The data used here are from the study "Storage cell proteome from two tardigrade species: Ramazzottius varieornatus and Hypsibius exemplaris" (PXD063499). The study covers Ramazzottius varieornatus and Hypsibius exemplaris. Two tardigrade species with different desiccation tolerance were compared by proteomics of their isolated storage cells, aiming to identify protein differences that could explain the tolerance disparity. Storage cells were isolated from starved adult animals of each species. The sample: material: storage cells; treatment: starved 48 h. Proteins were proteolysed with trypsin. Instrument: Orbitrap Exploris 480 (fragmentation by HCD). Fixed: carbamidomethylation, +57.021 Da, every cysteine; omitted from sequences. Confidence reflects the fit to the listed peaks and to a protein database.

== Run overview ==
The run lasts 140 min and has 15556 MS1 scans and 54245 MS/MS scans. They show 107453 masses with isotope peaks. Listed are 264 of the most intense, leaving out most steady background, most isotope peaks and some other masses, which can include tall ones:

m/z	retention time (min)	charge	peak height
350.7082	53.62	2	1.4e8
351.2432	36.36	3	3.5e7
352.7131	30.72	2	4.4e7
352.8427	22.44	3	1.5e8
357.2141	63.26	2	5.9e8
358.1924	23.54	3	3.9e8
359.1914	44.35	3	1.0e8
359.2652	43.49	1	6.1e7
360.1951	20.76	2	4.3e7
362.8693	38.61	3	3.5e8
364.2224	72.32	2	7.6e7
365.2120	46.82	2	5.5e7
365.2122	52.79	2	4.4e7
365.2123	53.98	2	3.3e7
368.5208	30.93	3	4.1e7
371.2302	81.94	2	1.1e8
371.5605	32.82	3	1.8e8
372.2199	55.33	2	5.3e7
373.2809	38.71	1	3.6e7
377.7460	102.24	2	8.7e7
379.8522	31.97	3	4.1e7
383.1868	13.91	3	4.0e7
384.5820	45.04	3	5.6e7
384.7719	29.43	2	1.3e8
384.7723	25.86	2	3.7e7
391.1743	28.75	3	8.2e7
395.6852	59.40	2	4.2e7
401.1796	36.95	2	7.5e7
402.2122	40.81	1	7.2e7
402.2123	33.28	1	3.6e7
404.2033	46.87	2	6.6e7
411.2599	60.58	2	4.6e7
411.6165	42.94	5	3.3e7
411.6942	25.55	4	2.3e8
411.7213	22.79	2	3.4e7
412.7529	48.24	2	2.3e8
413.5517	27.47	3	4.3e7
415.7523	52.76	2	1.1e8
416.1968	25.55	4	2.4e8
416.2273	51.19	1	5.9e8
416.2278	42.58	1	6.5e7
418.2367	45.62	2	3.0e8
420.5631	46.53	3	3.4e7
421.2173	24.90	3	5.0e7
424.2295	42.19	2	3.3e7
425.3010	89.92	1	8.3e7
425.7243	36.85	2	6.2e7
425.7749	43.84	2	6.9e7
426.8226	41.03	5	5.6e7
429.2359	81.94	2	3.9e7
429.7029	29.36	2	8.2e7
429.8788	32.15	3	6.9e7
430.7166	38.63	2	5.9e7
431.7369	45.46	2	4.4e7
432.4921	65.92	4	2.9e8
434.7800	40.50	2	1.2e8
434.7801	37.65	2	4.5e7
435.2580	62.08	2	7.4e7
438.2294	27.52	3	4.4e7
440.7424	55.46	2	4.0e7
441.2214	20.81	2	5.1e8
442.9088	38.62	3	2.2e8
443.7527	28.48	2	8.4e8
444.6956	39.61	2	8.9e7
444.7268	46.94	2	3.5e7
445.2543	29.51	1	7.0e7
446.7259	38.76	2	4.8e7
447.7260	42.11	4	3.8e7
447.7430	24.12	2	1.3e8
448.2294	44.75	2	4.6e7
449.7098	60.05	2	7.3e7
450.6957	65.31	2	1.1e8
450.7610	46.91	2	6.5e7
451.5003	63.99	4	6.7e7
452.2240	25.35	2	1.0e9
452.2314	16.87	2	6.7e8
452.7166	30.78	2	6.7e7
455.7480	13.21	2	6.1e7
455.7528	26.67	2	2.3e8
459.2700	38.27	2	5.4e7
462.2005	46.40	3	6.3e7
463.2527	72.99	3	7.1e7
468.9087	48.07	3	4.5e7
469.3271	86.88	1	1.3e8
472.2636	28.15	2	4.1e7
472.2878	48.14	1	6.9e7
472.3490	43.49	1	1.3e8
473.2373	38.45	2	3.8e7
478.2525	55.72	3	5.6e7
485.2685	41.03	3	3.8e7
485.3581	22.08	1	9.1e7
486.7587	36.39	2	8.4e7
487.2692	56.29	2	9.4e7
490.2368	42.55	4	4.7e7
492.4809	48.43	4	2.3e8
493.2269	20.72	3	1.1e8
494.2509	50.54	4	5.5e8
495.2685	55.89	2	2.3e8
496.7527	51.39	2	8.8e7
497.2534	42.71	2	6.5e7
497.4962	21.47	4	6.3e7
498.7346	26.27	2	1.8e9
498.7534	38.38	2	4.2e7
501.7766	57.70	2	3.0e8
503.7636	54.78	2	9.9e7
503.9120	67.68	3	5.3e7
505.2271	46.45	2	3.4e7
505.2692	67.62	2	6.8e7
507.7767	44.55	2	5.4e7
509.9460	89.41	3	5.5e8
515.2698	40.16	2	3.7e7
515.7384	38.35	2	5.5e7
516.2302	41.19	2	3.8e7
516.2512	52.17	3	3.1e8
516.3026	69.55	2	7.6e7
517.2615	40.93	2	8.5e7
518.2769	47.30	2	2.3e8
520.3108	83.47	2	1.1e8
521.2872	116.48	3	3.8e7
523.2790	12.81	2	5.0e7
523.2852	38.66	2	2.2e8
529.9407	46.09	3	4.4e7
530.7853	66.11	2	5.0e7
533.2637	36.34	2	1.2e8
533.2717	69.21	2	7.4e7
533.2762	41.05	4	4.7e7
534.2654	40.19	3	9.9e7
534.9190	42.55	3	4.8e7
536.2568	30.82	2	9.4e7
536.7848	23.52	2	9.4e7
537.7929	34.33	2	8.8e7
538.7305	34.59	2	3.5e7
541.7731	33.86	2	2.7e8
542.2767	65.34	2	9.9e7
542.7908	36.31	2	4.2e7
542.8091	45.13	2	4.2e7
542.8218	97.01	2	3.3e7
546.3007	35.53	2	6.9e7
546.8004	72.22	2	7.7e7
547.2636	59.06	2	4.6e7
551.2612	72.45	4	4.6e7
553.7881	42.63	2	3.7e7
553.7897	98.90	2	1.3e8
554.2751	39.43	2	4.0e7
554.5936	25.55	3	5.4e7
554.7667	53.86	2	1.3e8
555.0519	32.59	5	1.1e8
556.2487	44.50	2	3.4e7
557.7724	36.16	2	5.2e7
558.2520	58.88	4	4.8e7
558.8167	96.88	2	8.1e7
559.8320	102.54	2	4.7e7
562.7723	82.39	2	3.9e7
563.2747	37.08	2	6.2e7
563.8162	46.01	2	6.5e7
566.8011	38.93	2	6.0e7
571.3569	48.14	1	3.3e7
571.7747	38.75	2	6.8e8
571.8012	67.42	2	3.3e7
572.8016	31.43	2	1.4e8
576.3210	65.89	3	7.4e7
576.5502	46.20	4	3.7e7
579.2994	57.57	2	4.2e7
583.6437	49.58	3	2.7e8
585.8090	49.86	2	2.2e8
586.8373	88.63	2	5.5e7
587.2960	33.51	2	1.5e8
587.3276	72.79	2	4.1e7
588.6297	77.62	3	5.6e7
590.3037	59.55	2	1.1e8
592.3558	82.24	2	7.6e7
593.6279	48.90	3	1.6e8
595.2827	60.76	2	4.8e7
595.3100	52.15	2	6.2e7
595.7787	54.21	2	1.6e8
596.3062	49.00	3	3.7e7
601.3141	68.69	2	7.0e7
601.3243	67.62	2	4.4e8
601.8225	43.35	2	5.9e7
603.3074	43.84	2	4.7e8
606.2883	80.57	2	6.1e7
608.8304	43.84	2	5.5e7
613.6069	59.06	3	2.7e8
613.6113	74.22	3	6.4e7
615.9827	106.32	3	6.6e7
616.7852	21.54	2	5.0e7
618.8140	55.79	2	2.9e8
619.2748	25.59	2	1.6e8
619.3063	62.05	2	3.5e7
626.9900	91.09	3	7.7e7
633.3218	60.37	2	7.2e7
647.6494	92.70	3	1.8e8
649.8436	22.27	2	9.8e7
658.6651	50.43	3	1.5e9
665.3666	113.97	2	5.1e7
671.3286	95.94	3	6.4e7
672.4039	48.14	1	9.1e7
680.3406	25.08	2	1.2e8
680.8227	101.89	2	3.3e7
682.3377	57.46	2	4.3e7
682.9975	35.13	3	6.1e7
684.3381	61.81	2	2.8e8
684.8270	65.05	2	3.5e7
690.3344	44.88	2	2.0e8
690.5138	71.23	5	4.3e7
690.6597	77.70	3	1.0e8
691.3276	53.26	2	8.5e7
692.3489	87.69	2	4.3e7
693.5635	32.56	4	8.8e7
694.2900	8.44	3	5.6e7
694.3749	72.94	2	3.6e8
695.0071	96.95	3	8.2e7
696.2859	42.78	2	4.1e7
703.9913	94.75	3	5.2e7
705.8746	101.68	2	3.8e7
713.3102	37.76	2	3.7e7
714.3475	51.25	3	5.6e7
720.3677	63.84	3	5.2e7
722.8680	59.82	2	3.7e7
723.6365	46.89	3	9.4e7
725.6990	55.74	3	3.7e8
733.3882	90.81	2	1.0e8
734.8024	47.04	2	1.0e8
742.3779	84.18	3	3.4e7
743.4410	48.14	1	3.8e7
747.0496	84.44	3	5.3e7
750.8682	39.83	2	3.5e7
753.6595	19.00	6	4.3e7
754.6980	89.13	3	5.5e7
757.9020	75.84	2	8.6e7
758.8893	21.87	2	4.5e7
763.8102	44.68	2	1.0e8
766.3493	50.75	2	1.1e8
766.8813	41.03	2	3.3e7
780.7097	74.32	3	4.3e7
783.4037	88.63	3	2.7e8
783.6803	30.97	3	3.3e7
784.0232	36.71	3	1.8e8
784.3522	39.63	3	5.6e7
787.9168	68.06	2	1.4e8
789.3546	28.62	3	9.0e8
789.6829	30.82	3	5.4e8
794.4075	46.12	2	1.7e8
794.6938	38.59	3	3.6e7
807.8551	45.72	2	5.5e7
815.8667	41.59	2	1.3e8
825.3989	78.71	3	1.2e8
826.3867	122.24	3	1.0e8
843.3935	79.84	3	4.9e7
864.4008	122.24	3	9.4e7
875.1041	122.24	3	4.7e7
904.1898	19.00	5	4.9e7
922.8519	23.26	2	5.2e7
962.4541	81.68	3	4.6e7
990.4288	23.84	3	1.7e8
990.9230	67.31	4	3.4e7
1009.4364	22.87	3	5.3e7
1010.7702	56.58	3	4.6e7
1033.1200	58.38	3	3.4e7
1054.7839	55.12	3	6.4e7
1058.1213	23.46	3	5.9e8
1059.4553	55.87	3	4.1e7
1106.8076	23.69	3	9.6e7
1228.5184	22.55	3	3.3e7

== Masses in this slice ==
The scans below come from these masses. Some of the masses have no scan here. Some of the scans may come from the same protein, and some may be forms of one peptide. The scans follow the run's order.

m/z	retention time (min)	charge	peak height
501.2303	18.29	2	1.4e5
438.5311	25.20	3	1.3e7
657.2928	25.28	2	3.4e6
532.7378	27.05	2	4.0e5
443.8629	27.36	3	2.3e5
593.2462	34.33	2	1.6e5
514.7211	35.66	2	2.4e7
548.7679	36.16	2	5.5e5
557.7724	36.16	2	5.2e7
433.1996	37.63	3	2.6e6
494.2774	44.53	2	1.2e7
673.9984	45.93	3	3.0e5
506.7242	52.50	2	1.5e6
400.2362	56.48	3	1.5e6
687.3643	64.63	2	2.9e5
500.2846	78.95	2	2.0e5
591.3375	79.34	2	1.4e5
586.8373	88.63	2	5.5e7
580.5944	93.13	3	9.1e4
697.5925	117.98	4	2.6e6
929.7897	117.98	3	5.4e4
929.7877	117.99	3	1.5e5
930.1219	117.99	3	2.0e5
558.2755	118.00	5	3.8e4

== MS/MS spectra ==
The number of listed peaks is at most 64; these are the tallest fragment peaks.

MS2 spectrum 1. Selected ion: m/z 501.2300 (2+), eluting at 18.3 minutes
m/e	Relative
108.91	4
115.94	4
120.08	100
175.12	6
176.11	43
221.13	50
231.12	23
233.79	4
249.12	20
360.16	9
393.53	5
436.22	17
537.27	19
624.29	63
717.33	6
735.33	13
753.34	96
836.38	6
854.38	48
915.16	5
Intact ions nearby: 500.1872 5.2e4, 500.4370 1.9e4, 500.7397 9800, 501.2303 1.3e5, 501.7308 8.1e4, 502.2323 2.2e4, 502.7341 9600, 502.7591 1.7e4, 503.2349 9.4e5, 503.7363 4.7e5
Assigned peaks:
  175.12 y1
  436.22 y4
  537.27 y5
  624.29 y6
  753.34 y7
  854.38 y8
  249.12 b2
  735.33 y7-H2O
  836.38 y8-H2O
  231.12 b2-H2O
  360.16 b3-H2O
  221.13 a2
  120.08 immonium F
Top candidate: FTESTSSSR
How sure: 0.99
Close rivals: none found
Source protein: Vitellogenin domain-containing protein (RvY_01091-1, A0A1D1UL60)

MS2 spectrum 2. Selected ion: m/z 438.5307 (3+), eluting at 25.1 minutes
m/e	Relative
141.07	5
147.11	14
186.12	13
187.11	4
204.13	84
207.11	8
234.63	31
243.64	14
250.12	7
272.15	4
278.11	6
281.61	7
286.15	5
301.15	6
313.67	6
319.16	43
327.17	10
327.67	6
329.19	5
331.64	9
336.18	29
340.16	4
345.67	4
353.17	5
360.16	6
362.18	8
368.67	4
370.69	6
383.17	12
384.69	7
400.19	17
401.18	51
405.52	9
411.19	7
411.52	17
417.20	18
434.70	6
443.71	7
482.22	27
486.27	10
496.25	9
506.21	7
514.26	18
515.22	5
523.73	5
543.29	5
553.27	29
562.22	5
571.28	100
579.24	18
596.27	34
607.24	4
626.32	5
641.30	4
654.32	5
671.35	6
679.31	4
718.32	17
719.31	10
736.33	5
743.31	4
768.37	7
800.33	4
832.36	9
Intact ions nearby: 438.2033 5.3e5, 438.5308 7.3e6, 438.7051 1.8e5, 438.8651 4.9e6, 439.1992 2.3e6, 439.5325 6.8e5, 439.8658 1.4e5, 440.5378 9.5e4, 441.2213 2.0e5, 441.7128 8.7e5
Assigned peaks:
  147.11 y1
  204.13 y2
  319.16 y3
  482.22 y4
  596.27 y5
  800.33 y7
  286.15 b2
  401.18 b3
  514.26 b4
  571.28 b5
  718.32 b6
  832.36 b7
  186.12 y2-H2O
  187.11 y2-NH3
  301.15 y3-H2O
  579.24 y5-NH3
  679.31 y6-CH4SO
  506.21 y9-NH3 2+
  383.17 b3-H2O
  496.25 b4-H2O
  553.27 b5-H2O
  654.32 b6-CH4SO
  768.37 b7-CH4SO
  486.27 a4
  543.29 a5
  417.20 p-CH4SO 3+
  250.12 internal-NY-CO
  278.11 internal-NY
Top candidate: ERDIGM[Oxidation]NYDGK
How sure: 0.99
Close rivals: none found
Source protein: Vitellogenin domain-containing protein (RvY_01091-1, A0A1D1UL60)

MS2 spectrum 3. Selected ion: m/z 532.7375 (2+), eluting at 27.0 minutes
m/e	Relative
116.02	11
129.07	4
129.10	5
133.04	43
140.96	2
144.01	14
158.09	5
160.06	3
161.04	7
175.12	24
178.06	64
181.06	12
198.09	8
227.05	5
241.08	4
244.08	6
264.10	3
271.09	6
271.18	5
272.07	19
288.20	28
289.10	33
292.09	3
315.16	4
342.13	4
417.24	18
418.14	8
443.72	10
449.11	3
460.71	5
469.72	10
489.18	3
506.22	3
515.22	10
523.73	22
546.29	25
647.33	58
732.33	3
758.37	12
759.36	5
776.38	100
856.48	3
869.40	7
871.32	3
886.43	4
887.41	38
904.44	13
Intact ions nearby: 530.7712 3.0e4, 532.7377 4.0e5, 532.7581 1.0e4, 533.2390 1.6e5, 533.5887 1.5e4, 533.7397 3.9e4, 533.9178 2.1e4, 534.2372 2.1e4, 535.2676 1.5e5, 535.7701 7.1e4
Assigned peaks:
  175.12 y1
  288.20 y2
  417.24 y3
  546.29 y4
  647.33 y5
  776.38 y6
  904.44 y7
  289.10 b2
  418.14 b3
  158.09 y1-NH3
  271.18 y2-NH3
  315.16 y5-H2O 2+
  758.37 y6-H2O
  886.43 y7-H2O
  887.41 y7-NH3
  443.72 y7-H2O 2+
  271.09 b2-H2O
  272.07 b2-NH3
  133.04 a1
  523.73 p-H2O 2+
Top candidate: CQETEELR
How sure: 0.99
Close rivals: none found
Source protein: Vitellogenin domain-containing protein (RvY_01091-1, A0A1D1UL60)

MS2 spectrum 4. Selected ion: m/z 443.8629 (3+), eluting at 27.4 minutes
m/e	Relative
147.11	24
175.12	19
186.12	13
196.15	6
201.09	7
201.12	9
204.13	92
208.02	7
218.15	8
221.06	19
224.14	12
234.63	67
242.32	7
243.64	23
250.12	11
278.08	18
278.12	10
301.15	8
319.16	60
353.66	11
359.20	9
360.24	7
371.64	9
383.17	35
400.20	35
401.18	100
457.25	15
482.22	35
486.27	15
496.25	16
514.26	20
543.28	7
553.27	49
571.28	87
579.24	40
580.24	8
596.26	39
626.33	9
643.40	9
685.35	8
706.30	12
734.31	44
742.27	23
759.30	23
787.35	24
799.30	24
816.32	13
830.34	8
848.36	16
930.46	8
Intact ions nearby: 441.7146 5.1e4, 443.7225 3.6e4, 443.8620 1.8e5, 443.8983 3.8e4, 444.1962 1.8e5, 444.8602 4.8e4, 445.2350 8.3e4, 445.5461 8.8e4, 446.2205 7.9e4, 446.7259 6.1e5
Compared with scan 2, the neutral mass is about 16.00 Da heavier. The peaks in common include scan 2's b3, b4, b5, y1, y2, y3, y4 and y5. Moved by the same mass: that scan's b6 to 734.31, b7 to 848.36, y7 to 816.32.
Assigned peaks:
  147.11 y1
  204.13 y2
  319.16 y3
  482.22 y4
  596.26 y5
  759.30 y6
  816.32 y7
  401.18 b3
  201.09 b3 2+
  514.26 b4
  571.28 b5
  734.31 b6
  848.36 b7
  186.12 y2-H2O
  301.15 y3-H2O
  579.24 y5-NH3
  742.27 y6-NH3
  371.64 y6-NH3 2+
  799.30 y7-NH3
  383.17 b3-H2O
  496.25 b4-H2O
  553.27 b5-H2O
  830.34 b7-H2O
  486.27 a4
  221.06 internal-GM[Dioxidation]
  250.12 internal-NY-CO
  278.08 internal-M[Dioxidation]N
  278.12 internal-NY
Top candidate: ERDIGM[Dioxidation]NYDGK
How sure: 0.90
Close rivals: none found
Source protein: Vitellogenin domain-containing protein (RvY_01091-1, A0A1D1UL60)

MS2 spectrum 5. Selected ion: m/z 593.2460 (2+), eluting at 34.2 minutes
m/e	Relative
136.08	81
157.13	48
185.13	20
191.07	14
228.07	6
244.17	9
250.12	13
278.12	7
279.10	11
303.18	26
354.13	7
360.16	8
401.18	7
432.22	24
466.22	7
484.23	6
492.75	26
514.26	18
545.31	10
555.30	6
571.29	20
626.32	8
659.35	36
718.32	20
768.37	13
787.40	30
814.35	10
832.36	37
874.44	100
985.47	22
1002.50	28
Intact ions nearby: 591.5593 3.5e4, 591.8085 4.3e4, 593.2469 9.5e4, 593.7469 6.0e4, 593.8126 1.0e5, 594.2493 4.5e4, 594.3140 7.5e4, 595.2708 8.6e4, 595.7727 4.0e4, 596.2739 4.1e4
Against scan 2, this peptide measures about 128.09 Da lighter. Shared peaks include scan 2's b3, b4, b5, b6 and b7. Moved by the same mass: scan 2's y3 to 191.07 (y2 here), y4 to 354.13 (y3 here).
Assigned peaks:
  191.07 y2
  354.13 y3
  401.18 b3
  514.26 b4
  571.29 b5
  718.32 b6
  832.36 b7
  768.37 b7-CH4SO
  814.35 b7-H2O
  136.08 immonium Y
Top candidate: ERDIGM[Oxidation]NYDG
How sure: 0.99
Close rivals: none found
Source protein: Vitellogenin domain-containing protein (RvY_01091-1, A0A1D1UL60)

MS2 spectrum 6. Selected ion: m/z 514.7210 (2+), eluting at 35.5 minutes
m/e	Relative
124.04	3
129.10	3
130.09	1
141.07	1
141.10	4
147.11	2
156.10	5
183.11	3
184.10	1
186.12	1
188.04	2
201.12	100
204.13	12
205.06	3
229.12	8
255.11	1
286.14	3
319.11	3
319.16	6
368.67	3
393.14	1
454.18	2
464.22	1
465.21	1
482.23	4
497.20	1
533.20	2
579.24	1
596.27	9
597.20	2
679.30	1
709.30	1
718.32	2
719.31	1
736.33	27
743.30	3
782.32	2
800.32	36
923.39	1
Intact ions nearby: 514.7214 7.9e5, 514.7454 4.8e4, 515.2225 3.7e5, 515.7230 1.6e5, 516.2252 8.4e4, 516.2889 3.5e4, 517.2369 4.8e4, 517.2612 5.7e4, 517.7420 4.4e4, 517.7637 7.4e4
Relative to scan 2, the neutral mass is about 285.14 Da lighter. The peaks in common include that scan's y1, y2, y3, y5 and y7. Moved by the same mass: scan 2's b4 to 229.12 (b2 here), b5 to 286.14 (b3 here).
Assigned peaks:
  147.11 y1
  204.13 y2
  319.16 y3
  596.27 y5
  743.30 y6
  800.32 y7
  229.12 b2
  286.14 b3
  129.10 y1-H2O
  130.09 y1-NH3
  186.12 y2-H2O
  464.22 y4-H2O
  579.24 y5-NH3
  679.30 y6-CH4SO
  736.33 y7-CH4SO
  782.32 y7-H2O
  201.12 a2
  205.06 internal-GM[Oxidation]
  319.11 internal-GM[Oxidation]N
  393.14 internal-NYD
Top candidate: DIGM[Oxidation]NYDGK
How sure: 0.99
Close rivals: none found
Source protein: Vitellogenin domain-containing protein (RvY_01091-1, A0A1D1UL60)

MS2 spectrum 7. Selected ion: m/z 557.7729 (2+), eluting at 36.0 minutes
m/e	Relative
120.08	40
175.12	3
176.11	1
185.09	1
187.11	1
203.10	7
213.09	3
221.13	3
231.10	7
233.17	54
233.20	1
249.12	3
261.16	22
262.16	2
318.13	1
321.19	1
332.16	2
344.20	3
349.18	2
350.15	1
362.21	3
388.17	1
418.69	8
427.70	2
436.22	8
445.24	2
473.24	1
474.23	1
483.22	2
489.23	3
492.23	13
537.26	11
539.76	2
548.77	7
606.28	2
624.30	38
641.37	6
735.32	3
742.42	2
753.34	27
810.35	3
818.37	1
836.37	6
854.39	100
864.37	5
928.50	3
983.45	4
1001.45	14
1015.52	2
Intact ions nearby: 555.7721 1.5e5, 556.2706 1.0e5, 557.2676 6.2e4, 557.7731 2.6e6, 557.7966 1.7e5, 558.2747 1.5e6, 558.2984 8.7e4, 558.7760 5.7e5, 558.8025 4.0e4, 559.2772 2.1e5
Relative to scan 1, the neutral mass is about 113.09 Da heavier. Shared peaks include scan 1's y1, y4, y5, y6, y7 and y8. Moved by the same mass: that scan's b2 to 362.21 (b3 here).
Assigned peaks:
  175.12 y1
  349.18 y3
  436.22 y4
  537.26 y5
  624.30 y6
  753.34 y7
  854.39 y8
  427.70 y8 2+
  1001.45 y9
  261.16 b2
  362.21 b3
  332.16 y3-NH3
  606.28 y6-H2O
  735.32 y7-H2O
  836.37 y8-H2O
  418.69 y8-H2O 2+
  983.45 y9-H2O
  492.23 y9-H2O 2+
  344.20 b3-H2O
  473.24 b4-H2O
  233.17 a2
  548.77 p-H2O 2+
  221.13 internal-FT-CO
  249.12 internal-FT
  318.13 internal-TES
  120.08 immonium F
Top candidate: LFTESTSSSR
How sure: 0.99
Close rivals: none found
Source protein: Vitellogenin domain-containing protein (RvY_01091-1, A0A1D1UL60)

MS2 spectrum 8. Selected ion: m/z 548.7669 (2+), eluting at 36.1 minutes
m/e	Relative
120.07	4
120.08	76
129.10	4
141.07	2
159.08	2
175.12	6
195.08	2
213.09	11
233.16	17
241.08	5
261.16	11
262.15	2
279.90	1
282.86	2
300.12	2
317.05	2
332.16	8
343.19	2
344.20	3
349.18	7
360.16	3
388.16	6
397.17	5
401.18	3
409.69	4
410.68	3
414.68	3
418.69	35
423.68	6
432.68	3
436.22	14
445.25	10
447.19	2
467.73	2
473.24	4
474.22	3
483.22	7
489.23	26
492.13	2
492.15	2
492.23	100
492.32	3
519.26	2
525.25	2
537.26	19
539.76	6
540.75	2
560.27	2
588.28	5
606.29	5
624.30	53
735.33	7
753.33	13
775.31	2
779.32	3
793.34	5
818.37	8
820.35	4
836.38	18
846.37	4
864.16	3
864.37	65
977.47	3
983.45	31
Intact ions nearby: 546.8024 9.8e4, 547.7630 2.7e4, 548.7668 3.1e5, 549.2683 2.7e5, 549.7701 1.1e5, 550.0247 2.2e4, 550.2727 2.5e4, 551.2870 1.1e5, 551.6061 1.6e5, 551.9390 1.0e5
Compared with scan 7, the neutral mass is about 18.01 Da lighter. The peaks in common include scan 7's b2, y1, y3, y4, y5, y6 and y7. Shifted by that mass, divided by the ion's charge: that scan's b3 to 344.20, y8 to 836.38, y8 2+ to 418.69, y9 to 983.45.
Assigned peaks:
  175.12 y1
  262.15 y2
  349.18 y3
  436.22 y4
  537.26 y5
  624.30 y6
  753.33 y7
  836.38 y8
  418.69 y8 2+
  983.45 y9
  492.23 y9 2+
  261.16 b2
  344.20 b3
  473.24 b4
  560.27 b5
  519.26 y5-H2O
  606.29 y6-H2O
  735.33 y7-H2O
  818.37 y8-H2O
  409.69 y8-H2O 2+
  483.22 y9-H2O 2+
  233.16 a2
  445.25 a4
  539.76 p-H2O 2+
  195.08 internal-T[Dehydrated]E-H2O
  213.09 internal-T[Dehydrated]E
  300.12 internal-T[Dehydrated]ES
  360.16 internal-FT[Dehydrated]E
  447.19 internal-FT[Dehydrated]ES
  120.08 immonium F
Top candidate: LFT[Dehydrated]ESTSSSR
How sure: 0.90
Close rivals: none found
Source protein: Vitellogenin domain-containing protein (RvY_01091-1, A0A1D1UL60)

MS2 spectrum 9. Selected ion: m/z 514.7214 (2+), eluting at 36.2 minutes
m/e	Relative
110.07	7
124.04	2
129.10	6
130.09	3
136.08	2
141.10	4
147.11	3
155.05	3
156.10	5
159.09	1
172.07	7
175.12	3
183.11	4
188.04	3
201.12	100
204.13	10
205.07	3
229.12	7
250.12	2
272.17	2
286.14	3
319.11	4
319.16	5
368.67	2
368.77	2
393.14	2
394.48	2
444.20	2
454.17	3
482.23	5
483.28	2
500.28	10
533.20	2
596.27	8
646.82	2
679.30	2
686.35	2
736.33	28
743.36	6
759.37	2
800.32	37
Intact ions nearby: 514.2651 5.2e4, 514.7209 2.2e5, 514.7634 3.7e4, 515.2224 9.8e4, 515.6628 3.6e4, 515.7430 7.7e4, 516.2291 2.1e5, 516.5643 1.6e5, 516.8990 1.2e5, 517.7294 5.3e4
The same precursor as scan 6. The peaks in common include that scan's b2, b3, y1, y2, y3, y5 and y7.
Assigned peaks:
  147.11 y1
  204.13 y2
  319.16 y3
  482.23 y4
  596.27 y5
  800.32 y7
  229.12 b2
  286.14 b3
  129.10 y1-H2O
  130.09 y1-NH3
  736.33 y7-CH4SO
  201.12 a2
  205.07 internal-GM[Oxidation]
  319.11 internal-GM[Oxidation]N
  136.08 immonium Y
Top candidate: DIGM[Oxidation]NYDGK
How sure: 0.99
Close rivals: none found
Source protein: Vitellogenin domain-containing protein (RvY_01091-1, A0A1D1UL60)

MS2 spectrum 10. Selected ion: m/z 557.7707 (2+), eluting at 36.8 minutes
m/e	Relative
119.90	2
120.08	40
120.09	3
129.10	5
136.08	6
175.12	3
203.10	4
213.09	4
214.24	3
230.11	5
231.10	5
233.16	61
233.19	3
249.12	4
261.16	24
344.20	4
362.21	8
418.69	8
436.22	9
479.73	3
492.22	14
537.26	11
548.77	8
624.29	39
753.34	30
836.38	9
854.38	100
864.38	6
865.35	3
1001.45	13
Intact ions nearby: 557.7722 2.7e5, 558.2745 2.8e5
The same precursor as scan 7. The peaks in common include scan 7's b3, y1, y4, y5, y6, y7, y8 and y9.
Assigned peaks:
  175.12 y1
  436.22 y4
  537.26 y5
  624.29 y6
  753.34 y7
  854.38 y8
  1001.45 y9
  261.16 b2
  362.21 b3
  836.38 y8-H2O
  418.69 y8-H2O 2+
  492.22 y9-H2O 2+
  344.20 b3-H2O
  233.16 a2
  548.77 p-H2O 2+
  203.10 internal-TE-CO
  213.09 internal-TE-H2O
  231.10 internal-TE
  249.12 internal-FT
  120.08 immonium F
Top candidate: LFTESTSSSR
How sure: 0.99
Close rivals: none found
Source protein: Vitellogenin domain-containing protein (RvY_01091-1, A0A1D1UL60)

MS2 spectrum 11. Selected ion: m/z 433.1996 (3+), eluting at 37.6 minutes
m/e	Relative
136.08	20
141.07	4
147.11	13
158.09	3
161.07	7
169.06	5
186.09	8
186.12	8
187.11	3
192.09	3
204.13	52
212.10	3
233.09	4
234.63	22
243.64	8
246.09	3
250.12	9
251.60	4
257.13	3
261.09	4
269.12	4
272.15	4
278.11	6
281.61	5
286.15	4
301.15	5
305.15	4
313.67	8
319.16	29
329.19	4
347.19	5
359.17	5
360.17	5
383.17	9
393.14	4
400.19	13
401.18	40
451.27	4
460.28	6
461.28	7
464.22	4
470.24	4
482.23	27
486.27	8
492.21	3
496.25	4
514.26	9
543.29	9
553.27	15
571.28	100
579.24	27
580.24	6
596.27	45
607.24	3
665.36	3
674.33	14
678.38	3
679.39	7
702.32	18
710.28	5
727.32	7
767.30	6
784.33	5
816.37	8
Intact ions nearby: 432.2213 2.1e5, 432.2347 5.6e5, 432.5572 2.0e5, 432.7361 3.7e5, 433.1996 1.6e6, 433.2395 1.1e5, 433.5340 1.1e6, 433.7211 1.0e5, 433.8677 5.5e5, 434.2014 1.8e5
Compared with scan 2, the neutral mass is about 15.99 Da lighter. Recurring here: scan 2's b3, b4, b5, y1, y2, y3, y4 and y5. Moved by the same mass: that scan's b6 to 702.32, b7 to 816.37, y7 to 784.33.
Assigned peaks:
  147.11 y1
  204.13 y2
  319.16 y3
  482.23 y4
  596.27 y5
  727.32 y6
  784.33 y7
  286.15 b2
  401.18 b3
  514.26 b4
  571.28 b5
  702.32 b6
  816.37 b7
  186.12 y2-H2O
  187.11 y2-NH3
  301.15 y3-H2O
  464.22 y4-H2O
  579.24 y5-NH3
  710.28 y6-NH3
  767.30 y7-NH3
  269.12 b2-NH3
  383.17 b3-H2O
  192.09 b3-H2O 2+
  496.25 b4-H2O
  553.27 b5-H2O
  486.27 a4
  543.29 a5
  674.33 a6
  246.09 internal-MN
  250.12 internal-NY-CO
  278.11 internal-NY
  393.14 internal-NYD
  136.08 immonium Y
Top candidate: ERDIGMNYDGK
How sure: 0.99
Close rivals: none found
Source protein: Vitellogenin domain-containing protein (RvY_01091-1, A0A1D1UL60)

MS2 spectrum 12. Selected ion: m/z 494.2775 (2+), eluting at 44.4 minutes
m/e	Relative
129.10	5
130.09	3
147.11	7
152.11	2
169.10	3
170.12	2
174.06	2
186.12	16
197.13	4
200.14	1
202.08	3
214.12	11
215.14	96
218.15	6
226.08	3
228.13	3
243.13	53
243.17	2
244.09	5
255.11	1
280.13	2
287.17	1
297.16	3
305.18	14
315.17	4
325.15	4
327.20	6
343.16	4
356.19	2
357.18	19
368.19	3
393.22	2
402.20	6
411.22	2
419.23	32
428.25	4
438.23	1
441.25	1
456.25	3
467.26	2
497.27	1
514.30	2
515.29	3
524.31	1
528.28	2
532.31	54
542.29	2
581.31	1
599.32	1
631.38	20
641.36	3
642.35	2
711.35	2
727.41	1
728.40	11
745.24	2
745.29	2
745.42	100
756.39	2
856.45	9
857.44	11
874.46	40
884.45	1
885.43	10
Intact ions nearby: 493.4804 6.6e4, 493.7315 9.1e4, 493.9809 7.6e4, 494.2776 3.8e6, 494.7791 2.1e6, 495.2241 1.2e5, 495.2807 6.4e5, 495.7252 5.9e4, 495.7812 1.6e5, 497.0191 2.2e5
Assigned peaks:
  147.11 y1
  218.15 y2
  305.18 y3
  419.23 y4
  532.31 y5
  631.38 y6
  745.42 y7
  874.46 y8
  243.13 b2
  357.18 b3
  456.25 b4
  129.10 y1-H2O
  130.09 y1-NH3
  200.14 y2-H2O
  287.17 y3-H2O
  402.20 y4-NH3
  514.30 y5-H2O
  727.41 y7-H2O
  728.40 y7-NH3
  856.45 y8-H2O
  857.44 y8-NH3
  438.23 b4-H2O
  215.14 a2
  428.25 a4
  186.12 internal-NV-CO
  202.08 internal-NS
  214.12 internal-NV
  226.08 internal-EN-H2O
  228.13 internal-LN
  244.09 internal-EN
  297.16 internal-LNS-H2O
  315.17 internal-LNS
  325.15 internal-ENV-H2O
  327.20 internal-NVL
  343.16 internal-ENV
  441.25 internal-NVLN
Top candidate: LENVLNSAK
How sure: 0.99
Close rivals: none found
Source protein: Vitellogenin domain-containing protein (RvY_01091-1, A0A1D1UL60)

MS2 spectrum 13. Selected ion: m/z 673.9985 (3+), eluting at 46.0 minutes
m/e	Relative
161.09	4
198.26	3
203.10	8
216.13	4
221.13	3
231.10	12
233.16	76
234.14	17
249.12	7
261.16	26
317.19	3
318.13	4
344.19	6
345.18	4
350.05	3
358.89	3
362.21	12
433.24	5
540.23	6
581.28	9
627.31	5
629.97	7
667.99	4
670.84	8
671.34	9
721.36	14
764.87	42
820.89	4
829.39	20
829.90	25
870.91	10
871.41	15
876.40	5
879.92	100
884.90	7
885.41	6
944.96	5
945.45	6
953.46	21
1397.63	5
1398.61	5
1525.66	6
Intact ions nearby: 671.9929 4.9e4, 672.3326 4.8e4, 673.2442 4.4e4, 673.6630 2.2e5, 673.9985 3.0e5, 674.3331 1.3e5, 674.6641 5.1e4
Assigned peaks:
  234.14 y2
  433.24 y4
  345.18 y6 2+
  627.31 y11 2+
  670.84 y12 2+
  721.36 y13 2+
  764.87 y14 2+
  879.92 y16 2+
  953.46 y17 2+
  261.16 b2
  362.21 b3
  829.39 b15 2+
  216.13 y2-H2O
  671.34 y6-H2O
  870.91 y16-H2O 2+
  871.41 y16-NH3 2+
  344.19 b3-H2O
  820.89 b15-NH3 2+
  884.90 b16-NH3 2+
  233.16 a2
  667.99 p-NH3 3+
  203.10 internal-TE-CO
  221.13 internal-FT-CO
  231.10 internal-TE
  249.12 internal-FT
  318.13 internal-TES
  829.90 b15 2+ iso1
Top candidate: LFTESTSSSRFSQQAQSK as its M+1 isotope
How sure: 0.99
Close rivals: none found
Source protein: Vitellogenin domain-containing protein (RvY_01091-1, A0A1D1UL60)

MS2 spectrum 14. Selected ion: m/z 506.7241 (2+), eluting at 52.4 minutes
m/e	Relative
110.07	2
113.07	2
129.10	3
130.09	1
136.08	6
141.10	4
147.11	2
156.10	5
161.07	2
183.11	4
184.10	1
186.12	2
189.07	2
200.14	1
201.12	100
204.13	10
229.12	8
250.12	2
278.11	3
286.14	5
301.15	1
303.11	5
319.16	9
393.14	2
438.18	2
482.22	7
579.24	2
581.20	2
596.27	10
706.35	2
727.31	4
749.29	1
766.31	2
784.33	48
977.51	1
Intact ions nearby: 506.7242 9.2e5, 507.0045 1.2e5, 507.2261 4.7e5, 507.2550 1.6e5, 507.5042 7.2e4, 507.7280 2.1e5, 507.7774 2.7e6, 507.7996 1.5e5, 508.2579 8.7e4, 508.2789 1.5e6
Against scan 6, this peptide measures about 15.99 Da lighter. Recurring here: that scan's b2, b3, y1, y2, y3 and y5. Moved by the same mass: scan 6's y6 to 727.31, y7 to 784.33.
Assigned peaks:
  147.11 y1
  204.13 y2
  319.16 y3
  482.22 y4
  596.27 y5
  727.31 y6
  784.33 y7
  229.12 b2
  286.14 b3
  129.10 y1-H2O
  130.09 y1-NH3
  186.12 y2-H2O
  301.15 y3-H2O
  579.24 y5-NH3
  201.12 a2
  161.07 internal-GM-CO
  189.07 internal-GM
  250.12 internal-NY-CO
  278.11 internal-NY
  303.11 internal-GMN
  393.14 internal-NYD
  136.08 immonium Y
Top candidate: DIGMNYDGK
How sure: 0.99
Close rivals: none found
Source protein: Vitellogenin domain-containing protein (RvY_01091-1, A0A1D1UL60)

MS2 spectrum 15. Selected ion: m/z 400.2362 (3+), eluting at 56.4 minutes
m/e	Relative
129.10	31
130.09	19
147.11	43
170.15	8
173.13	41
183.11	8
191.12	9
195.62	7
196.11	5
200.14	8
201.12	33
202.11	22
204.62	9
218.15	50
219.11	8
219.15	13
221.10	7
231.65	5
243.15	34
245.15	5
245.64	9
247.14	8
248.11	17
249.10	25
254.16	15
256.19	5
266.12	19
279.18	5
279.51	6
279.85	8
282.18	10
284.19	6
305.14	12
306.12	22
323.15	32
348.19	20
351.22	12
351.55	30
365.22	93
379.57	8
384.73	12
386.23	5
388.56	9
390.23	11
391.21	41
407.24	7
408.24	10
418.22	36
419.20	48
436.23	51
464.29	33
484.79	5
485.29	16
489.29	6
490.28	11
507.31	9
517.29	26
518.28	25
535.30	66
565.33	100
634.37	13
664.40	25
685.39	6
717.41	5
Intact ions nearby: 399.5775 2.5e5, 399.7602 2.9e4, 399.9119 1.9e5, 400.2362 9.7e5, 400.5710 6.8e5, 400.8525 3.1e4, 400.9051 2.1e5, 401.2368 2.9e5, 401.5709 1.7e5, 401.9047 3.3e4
Assigned peaks:
  147.11 y1
  218.15 y2
  365.22 y3
  183.11 y3 2+
  464.29 y4
  565.33 y5
  664.40 y6
  266.12 b2
  323.15 b3
  436.23 b4
  535.30 b5
  634.37 b6
  129.10 y1-H2O
  130.09 y1-NH3
  200.14 y2-H2O
  201.12 y2-NH3
  348.19 y3-NH3
  248.11 b2-H2O
  249.10 b2-NH3
  305.14 b3-H2O
  306.12 b3-NH3
  418.22 b4-H2O
  419.20 b4-NH3
  517.29 b5-H2O
  518.28 b5-NH3
  717.41 b7-H2O
  408.24 a4
  507.31 a5
  191.12 internal-FA-CO
  219.11 internal-FA
  219.15 internal-VF-CO
  247.14 internal-VF
  407.24 internal-HGIV
Top candidate: QHGIVVTVFAK
How sure: 0.99
Close rivals: none found
Source protein: Vitellogenin domain-containing protein (RvY_01091-1, A0A1D1UL60)

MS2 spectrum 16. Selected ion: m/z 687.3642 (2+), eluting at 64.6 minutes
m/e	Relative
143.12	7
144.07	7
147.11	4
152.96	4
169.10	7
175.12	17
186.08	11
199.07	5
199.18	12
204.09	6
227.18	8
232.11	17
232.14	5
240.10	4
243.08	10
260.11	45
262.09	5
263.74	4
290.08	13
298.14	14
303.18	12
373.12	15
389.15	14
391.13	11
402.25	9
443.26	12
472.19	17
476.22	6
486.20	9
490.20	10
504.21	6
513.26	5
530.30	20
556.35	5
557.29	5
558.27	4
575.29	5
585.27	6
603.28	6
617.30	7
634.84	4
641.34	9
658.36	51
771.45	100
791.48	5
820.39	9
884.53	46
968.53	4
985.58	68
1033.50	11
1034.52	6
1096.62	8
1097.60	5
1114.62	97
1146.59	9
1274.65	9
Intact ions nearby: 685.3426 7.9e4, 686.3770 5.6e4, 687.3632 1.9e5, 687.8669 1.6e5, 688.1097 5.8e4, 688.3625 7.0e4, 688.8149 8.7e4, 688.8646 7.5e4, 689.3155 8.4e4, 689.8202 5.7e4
Assigned peaks:
  175.12 y1
  303.18 y2
  402.25 y3
  530.30 y4
  658.36 y5
  771.45 y6
  884.53 y7
  985.58 y8
  1114.62 y9
  1274.65 y10
  260.11 b2
  389.15 b3
  490.20 b4
  603.28 b5
  1096.62 y9-H2O
  1097.60 y9-NH3
  472.19 b4-H2O
  585.27 b5-H2O
  232.11 a2
  575.29 a5
  199.18 internal-IL-CO
  227.18 internal-IL
  262.09 internal-CE-CO
  290.08 internal-CE
  373.12 internal-CET-H2O
  391.13 internal-CET
  504.21 internal-CETI
Top candidate: VCETILQQVQR
How sure: 0.99
Close rivals: none found
Source protein: Vitellogenin domain-containing protein (RvY_01091-1, A0A1D1UL60)

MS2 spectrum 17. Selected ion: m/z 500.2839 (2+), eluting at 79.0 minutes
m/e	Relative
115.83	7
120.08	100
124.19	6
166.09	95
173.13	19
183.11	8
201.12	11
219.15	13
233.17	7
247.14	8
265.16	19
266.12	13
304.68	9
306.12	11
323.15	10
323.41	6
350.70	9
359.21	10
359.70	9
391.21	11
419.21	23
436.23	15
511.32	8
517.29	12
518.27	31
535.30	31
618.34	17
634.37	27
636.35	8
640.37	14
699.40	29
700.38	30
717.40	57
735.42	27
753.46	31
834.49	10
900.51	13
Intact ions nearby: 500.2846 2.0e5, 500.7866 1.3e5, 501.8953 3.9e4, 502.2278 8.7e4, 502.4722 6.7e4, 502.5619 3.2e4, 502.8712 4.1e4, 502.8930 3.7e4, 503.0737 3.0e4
Relative to scan 15, this peptide measures about 199.13 Da lighter. Recurring here: scan 15's b2, b3, b4, b5 and b6. Moved by the same mass: scan 15's y3 to 166.09 (y1 here), y4 to 265.16 (y2 here).
Assigned peaks:
  166.09 y1
  265.16 y2
  266.12 b2
  323.15 b3
  436.23 b4
  535.30 b5
  634.37 b6
  735.42 b7
  834.49 b8
  247.14 y2-H2O
  306.12 b3-NH3
  419.21 b4-NH3
  517.29 b5-H2O
  518.27 b5-NH3
  717.40 b7-H2O
  359.21 b7-H2O 2+
  359.70 b7-NH3 2+
  173.13 internal-VT-CO
  183.11 internal-VT-H2O
  201.12 internal-VT
  120.08 immonium F
Top candidate: QHGIVVTVF
How sure: 0.99
Close rivals: none found
Source protein: Vitellogenin domain-containing protein (RvY_01091-1, A0A1D1UL60)

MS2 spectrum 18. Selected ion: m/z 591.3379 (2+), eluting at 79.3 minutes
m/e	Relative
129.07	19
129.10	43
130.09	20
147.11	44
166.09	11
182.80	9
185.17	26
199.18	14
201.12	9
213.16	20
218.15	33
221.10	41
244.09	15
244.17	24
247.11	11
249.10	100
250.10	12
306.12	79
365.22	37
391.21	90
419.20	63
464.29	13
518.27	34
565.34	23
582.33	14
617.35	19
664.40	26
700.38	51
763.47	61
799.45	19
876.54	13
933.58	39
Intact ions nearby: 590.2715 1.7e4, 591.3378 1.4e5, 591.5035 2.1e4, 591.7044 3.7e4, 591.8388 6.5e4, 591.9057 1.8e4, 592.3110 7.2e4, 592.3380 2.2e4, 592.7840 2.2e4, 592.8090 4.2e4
Compared with scan 15, this peptide measures about 17.03 Da lighter. Recurring here: that scan's y1, y2, y3, y4, y5 and y6. Moved by the same mass: scan 15's b2 to 249.10, b3 to 306.12, b4 to 419.20, b5 to 518.27, b6 to 617.35.
Assigned peaks:
  147.11 y1
  218.15 y2
  365.22 y3
  464.29 y4
  565.34 y5
  664.40 y6
  763.47 y7
  933.58 y9
  249.10 b2
  306.12 b3
  419.20 b4
  518.27 b5
  617.35 b6
  129.10 y1-H2O
  130.09 y1-NH3
  201.12 y2-NH3
  700.38 b7-H2O
  799.45 b8-H2O
  221.10 a2
  391.21 a4
  582.33 p-H2O 2+
  185.17 internal-IV-CO
  213.16 internal-IV
Top candidate: [Gln->pyro-Glu]-QHGIVVTVFAK
How sure: 0.99
Close rivals: none found
Source protein: Vitellogenin domain-containing protein (RvY_01091-1, A0A1D1UL60)

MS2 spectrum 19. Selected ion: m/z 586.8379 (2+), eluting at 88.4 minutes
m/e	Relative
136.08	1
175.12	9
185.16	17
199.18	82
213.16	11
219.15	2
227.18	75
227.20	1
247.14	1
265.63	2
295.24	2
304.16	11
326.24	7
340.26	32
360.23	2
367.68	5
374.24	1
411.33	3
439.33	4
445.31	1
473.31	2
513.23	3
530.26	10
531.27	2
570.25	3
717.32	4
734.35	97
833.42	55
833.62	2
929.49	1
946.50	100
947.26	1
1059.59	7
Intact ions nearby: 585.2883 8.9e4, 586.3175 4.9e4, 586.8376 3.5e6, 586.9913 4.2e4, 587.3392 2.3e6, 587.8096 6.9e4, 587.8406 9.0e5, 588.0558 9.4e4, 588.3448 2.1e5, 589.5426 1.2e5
Assigned peaks:
  175.12 y1
  304.16 y2
  530.26 y4
  734.35 y6
  367.68 y6 2+
  833.42 y7
  946.50 y8
  1059.59 y9
  227.18 b2
  340.26 b3
  439.33 b4
  513.23 y4-NH3
  570.25 y5-NH3
  717.32 y6-NH3
  199.18 a2
  411.33 a4
  185.16 internal-LV-CO
  213.16 internal-LV
  219.15 internal-VF-CO
  247.14 internal-VF
  326.24 internal-ILV
  360.23 internal-LVF
  473.31 internal-ILVF
Top candidate: IILVFGPEER
How sure: 0.99
Close rivals: none found
Source protein: Vitellogenin domain-containing protein (RvY_01091-1, A0A1D1UL60)

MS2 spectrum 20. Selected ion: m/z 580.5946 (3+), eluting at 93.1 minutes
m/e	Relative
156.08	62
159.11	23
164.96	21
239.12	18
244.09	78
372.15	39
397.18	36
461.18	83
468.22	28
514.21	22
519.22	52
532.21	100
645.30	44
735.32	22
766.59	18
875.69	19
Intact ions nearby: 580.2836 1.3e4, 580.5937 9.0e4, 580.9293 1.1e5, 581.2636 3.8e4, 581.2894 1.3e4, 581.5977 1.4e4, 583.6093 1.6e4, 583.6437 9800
Assigned peaks:
  156.08 y1
  461.18 y4
  532.21 y5
  645.30 y6
  244.09 b2
  372.15 b3
  519.22 b4
  397.18 y4-CH4SO
  468.22 y5-CH4SO
  514.21 y5-H2O
  735.32 b6-H2O
Top candidate: NEQFFSVDQLASAM[Oxidation]H
How sure: 0.99
Close rivals: none found
Source protein: Vitellogenin domain-containing protein (RvY_01091-1, A0A1D1UL60)

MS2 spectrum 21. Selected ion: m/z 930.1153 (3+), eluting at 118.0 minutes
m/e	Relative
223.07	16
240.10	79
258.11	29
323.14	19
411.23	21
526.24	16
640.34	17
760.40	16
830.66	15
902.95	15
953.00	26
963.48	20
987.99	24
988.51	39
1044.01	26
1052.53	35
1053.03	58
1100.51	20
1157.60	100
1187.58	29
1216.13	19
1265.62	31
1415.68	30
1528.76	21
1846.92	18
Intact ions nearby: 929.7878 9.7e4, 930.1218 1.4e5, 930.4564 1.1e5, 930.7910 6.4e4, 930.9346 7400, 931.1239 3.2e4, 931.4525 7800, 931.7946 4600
Assigned peaks:
  963.48 y8
  1187.58 y10
  1415.68 y12
  1528.76 y13
  902.95 y15 2+
  987.99 y17 2+
  1052.53 y18 2+
  1157.60 y20 2+
  1265.62 y22 2+
  258.11 b2
  1044.01 y18-NH3 2+
  240.10 b2-H2O
  1053.03 y18 2+ iso1
Top candidate: EQTDPLEAVEFIVESHDFRPEATK as its M+1 isotope
How sure: 0.75
Close rivals: EQ[Deamidated]TDPLEAVEFIVESHDFRPEATK (confidence 0.15)
The 1 Da shift has two readings: isotope or deamidation.
Source protein: Vitellogenin domain-containing protein (RvY_01091-1, A0A1D1UL60)

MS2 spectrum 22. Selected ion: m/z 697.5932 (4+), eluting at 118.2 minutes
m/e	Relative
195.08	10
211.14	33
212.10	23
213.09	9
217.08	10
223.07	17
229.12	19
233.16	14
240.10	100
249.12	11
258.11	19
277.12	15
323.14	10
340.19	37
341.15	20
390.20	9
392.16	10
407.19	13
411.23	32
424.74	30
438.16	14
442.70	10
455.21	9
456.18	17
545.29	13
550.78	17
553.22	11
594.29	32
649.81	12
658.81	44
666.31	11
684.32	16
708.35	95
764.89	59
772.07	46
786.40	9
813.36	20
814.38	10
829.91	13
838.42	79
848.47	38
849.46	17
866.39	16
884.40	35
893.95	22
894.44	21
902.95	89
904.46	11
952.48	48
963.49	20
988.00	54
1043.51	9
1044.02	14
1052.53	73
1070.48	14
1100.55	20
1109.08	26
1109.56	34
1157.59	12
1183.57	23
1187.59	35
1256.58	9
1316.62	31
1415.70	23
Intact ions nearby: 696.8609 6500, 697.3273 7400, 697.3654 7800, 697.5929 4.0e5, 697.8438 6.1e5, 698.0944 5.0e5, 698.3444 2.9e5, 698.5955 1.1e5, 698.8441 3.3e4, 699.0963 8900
Assigned peaks:
  545.29 y5
  848.47 y7
  424.74 y7 2+
  963.49 y8
  1100.55 y9
  550.78 y9 2+
  1187.59 y10
  594.29 y10 2+
  1316.62 y11
  658.81 y11 2+
  1415.70 y12
  708.35 y12 2+
  764.89 y13 2+
  838.42 y14 2+
  902.95 y15 2+
  952.48 y16 2+
  988.00 y17 2+
  1052.53 y18 2+
  1109.08 y19 2+
  1157.59 y20 2+
  772.07 y20 3+
  258.11 b2
  684.32 b6
  813.36 b7
  884.40 b8
  649.81 y11-H2O 2+
  829.91 y14-NH3 2+
  893.95 y15-H2O 2+
  894.44 y15-NH3 2+
  1043.51 y18-H2O 2+
  1044.02 y18-NH3 2+
  240.10 b2-H2O
  341.15 b3-H2O
  456.18 b4-H2O
  553.22 b5-H2O
  666.31 b6-H2O
  866.39 b8-H2O
  211.14 internal-PL
  213.09 internal-DP
  217.08 internal-TD
  229.12 internal-VE
  249.12 internal-EF-CO
  277.12 internal-EF
  340.19 internal-PLE
  390.20 internal-EFI
  411.23 internal-PLEA
  455.21 internal-DPLE
Top candidate: EQTDPLEAVEFIVESHDFRPEATK
How sure: 0.99
Close rivals: none found
Source protein: Vitellogenin domain-containing protein (RvY_01091-1, A0A1D1UL60)

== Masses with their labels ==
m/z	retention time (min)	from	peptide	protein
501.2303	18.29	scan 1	FTESTSSSR	Vitellogenin domain-containing protein (A0A1D1UL60)
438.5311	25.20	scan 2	ERDIGM[Oxidation]NYDGK	Vitellogenin domain-containing protein (A0A1D1UL60)
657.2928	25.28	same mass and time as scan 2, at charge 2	ERDIGM[Oxidation]NYDGK	Vitellogenin domain-containing protein (A0A1D1UL60)
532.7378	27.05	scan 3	CQETEELR	Vitellogenin domain-containing protein (A0A1D1UL60)
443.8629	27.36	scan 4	ERDIGM[Dioxidation]NYDGK	Vitellogenin domain-containing protein (A0A1D1UL60)
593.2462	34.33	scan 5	ERDIGM[Oxidation]NYDG	Vitellogenin domain-containing protein (A0A1D1UL60)
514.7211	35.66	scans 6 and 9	DIGM[Oxidation]NYDGK	Vitellogenin domain-containing protein (A0A1D1UL60)
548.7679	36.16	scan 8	LFT[Dehydrated]ESTSSSR	Vitellogenin domain-containing protein (A0A1D1UL60)
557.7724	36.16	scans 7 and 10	LFTESTSSSR	Vitellogenin domain-containing protein (A0A1D1UL60)
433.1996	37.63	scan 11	ERDIGMNYDGK	Vitellogenin domain-containing protein (A0A1D1UL60)
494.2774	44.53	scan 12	LENVLNSAK	Vitellogenin domain-containing protein (A0A1D1UL60)
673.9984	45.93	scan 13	LFTESTSSSRFSQQAQSK as its M+1 isotope	Vitellogenin domain-containing protein (A0A1D1UL60)
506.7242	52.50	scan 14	DIGMNYDGK	Vitellogenin domain-containing protein (A0A1D1UL60)
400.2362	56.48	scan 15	QHGIVVTVFAK	Vitellogenin domain-containing protein (A0A1D1UL60)
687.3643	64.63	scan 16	VCETILQQVQR	Vitellogenin domain-containing protein (A0A1D1UL60)
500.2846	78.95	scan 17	QHGIVVTVF	Vitellogenin domain-containing protein (A0A1D1UL60)
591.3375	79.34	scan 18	[Gln->pyro-Glu]-QHGIVVTVFAK	Vitellogenin domain-containing protein (A0A1D1UL60)
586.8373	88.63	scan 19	IILVFGPEER	Vitellogenin domain-containing protein (A0A1D1UL60)
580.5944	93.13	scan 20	NEQFFSVDQLASAM[Oxidation]H	Vitellogenin domain-containing protein (A0A1D1UL60)
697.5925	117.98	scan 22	EQTDPLEAVEFIVESHDFRPEATK	Vitellogenin domain-containing protein (A0A1D1UL60)
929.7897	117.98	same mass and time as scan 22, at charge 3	EQTDPLEAVEFIVESHDFRPEATK	Vitellogenin domain-containing protein (A0A1D1UL60)
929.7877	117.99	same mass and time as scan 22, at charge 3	EQTDPLEAVEFIVESHDFRPEATK	Vitellogenin domain-containing protein (A0A1D1UL60)
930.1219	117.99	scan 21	EQTDPLEAVEFIVESHDFRPEATK as its M+1 isotope (uncertain)	Vitellogenin domain-containing protein (A0A1D1UL60)
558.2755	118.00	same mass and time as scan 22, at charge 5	EQTDPLEAVEFIVESHDFRPEATK	Vitellogenin domain-containing protein (A0A1D1UL60)

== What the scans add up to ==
- Scans 1, 2, 3, 4, 5, 6, 7, 8, 9, 10, 11, 12, 13, 14, 15, 16, 17, 18, 19, 20, 21 and 22: 14 peptides of Vitellogenin domain-containing protein (RvY_01091-1, A0A1D1UL60). These scans cover residues 3036-3050, 3058-3091, 3107-3117, 3125-3153, 3179-3187, 3195-3205 and 3215-3222 of its 3233 residues.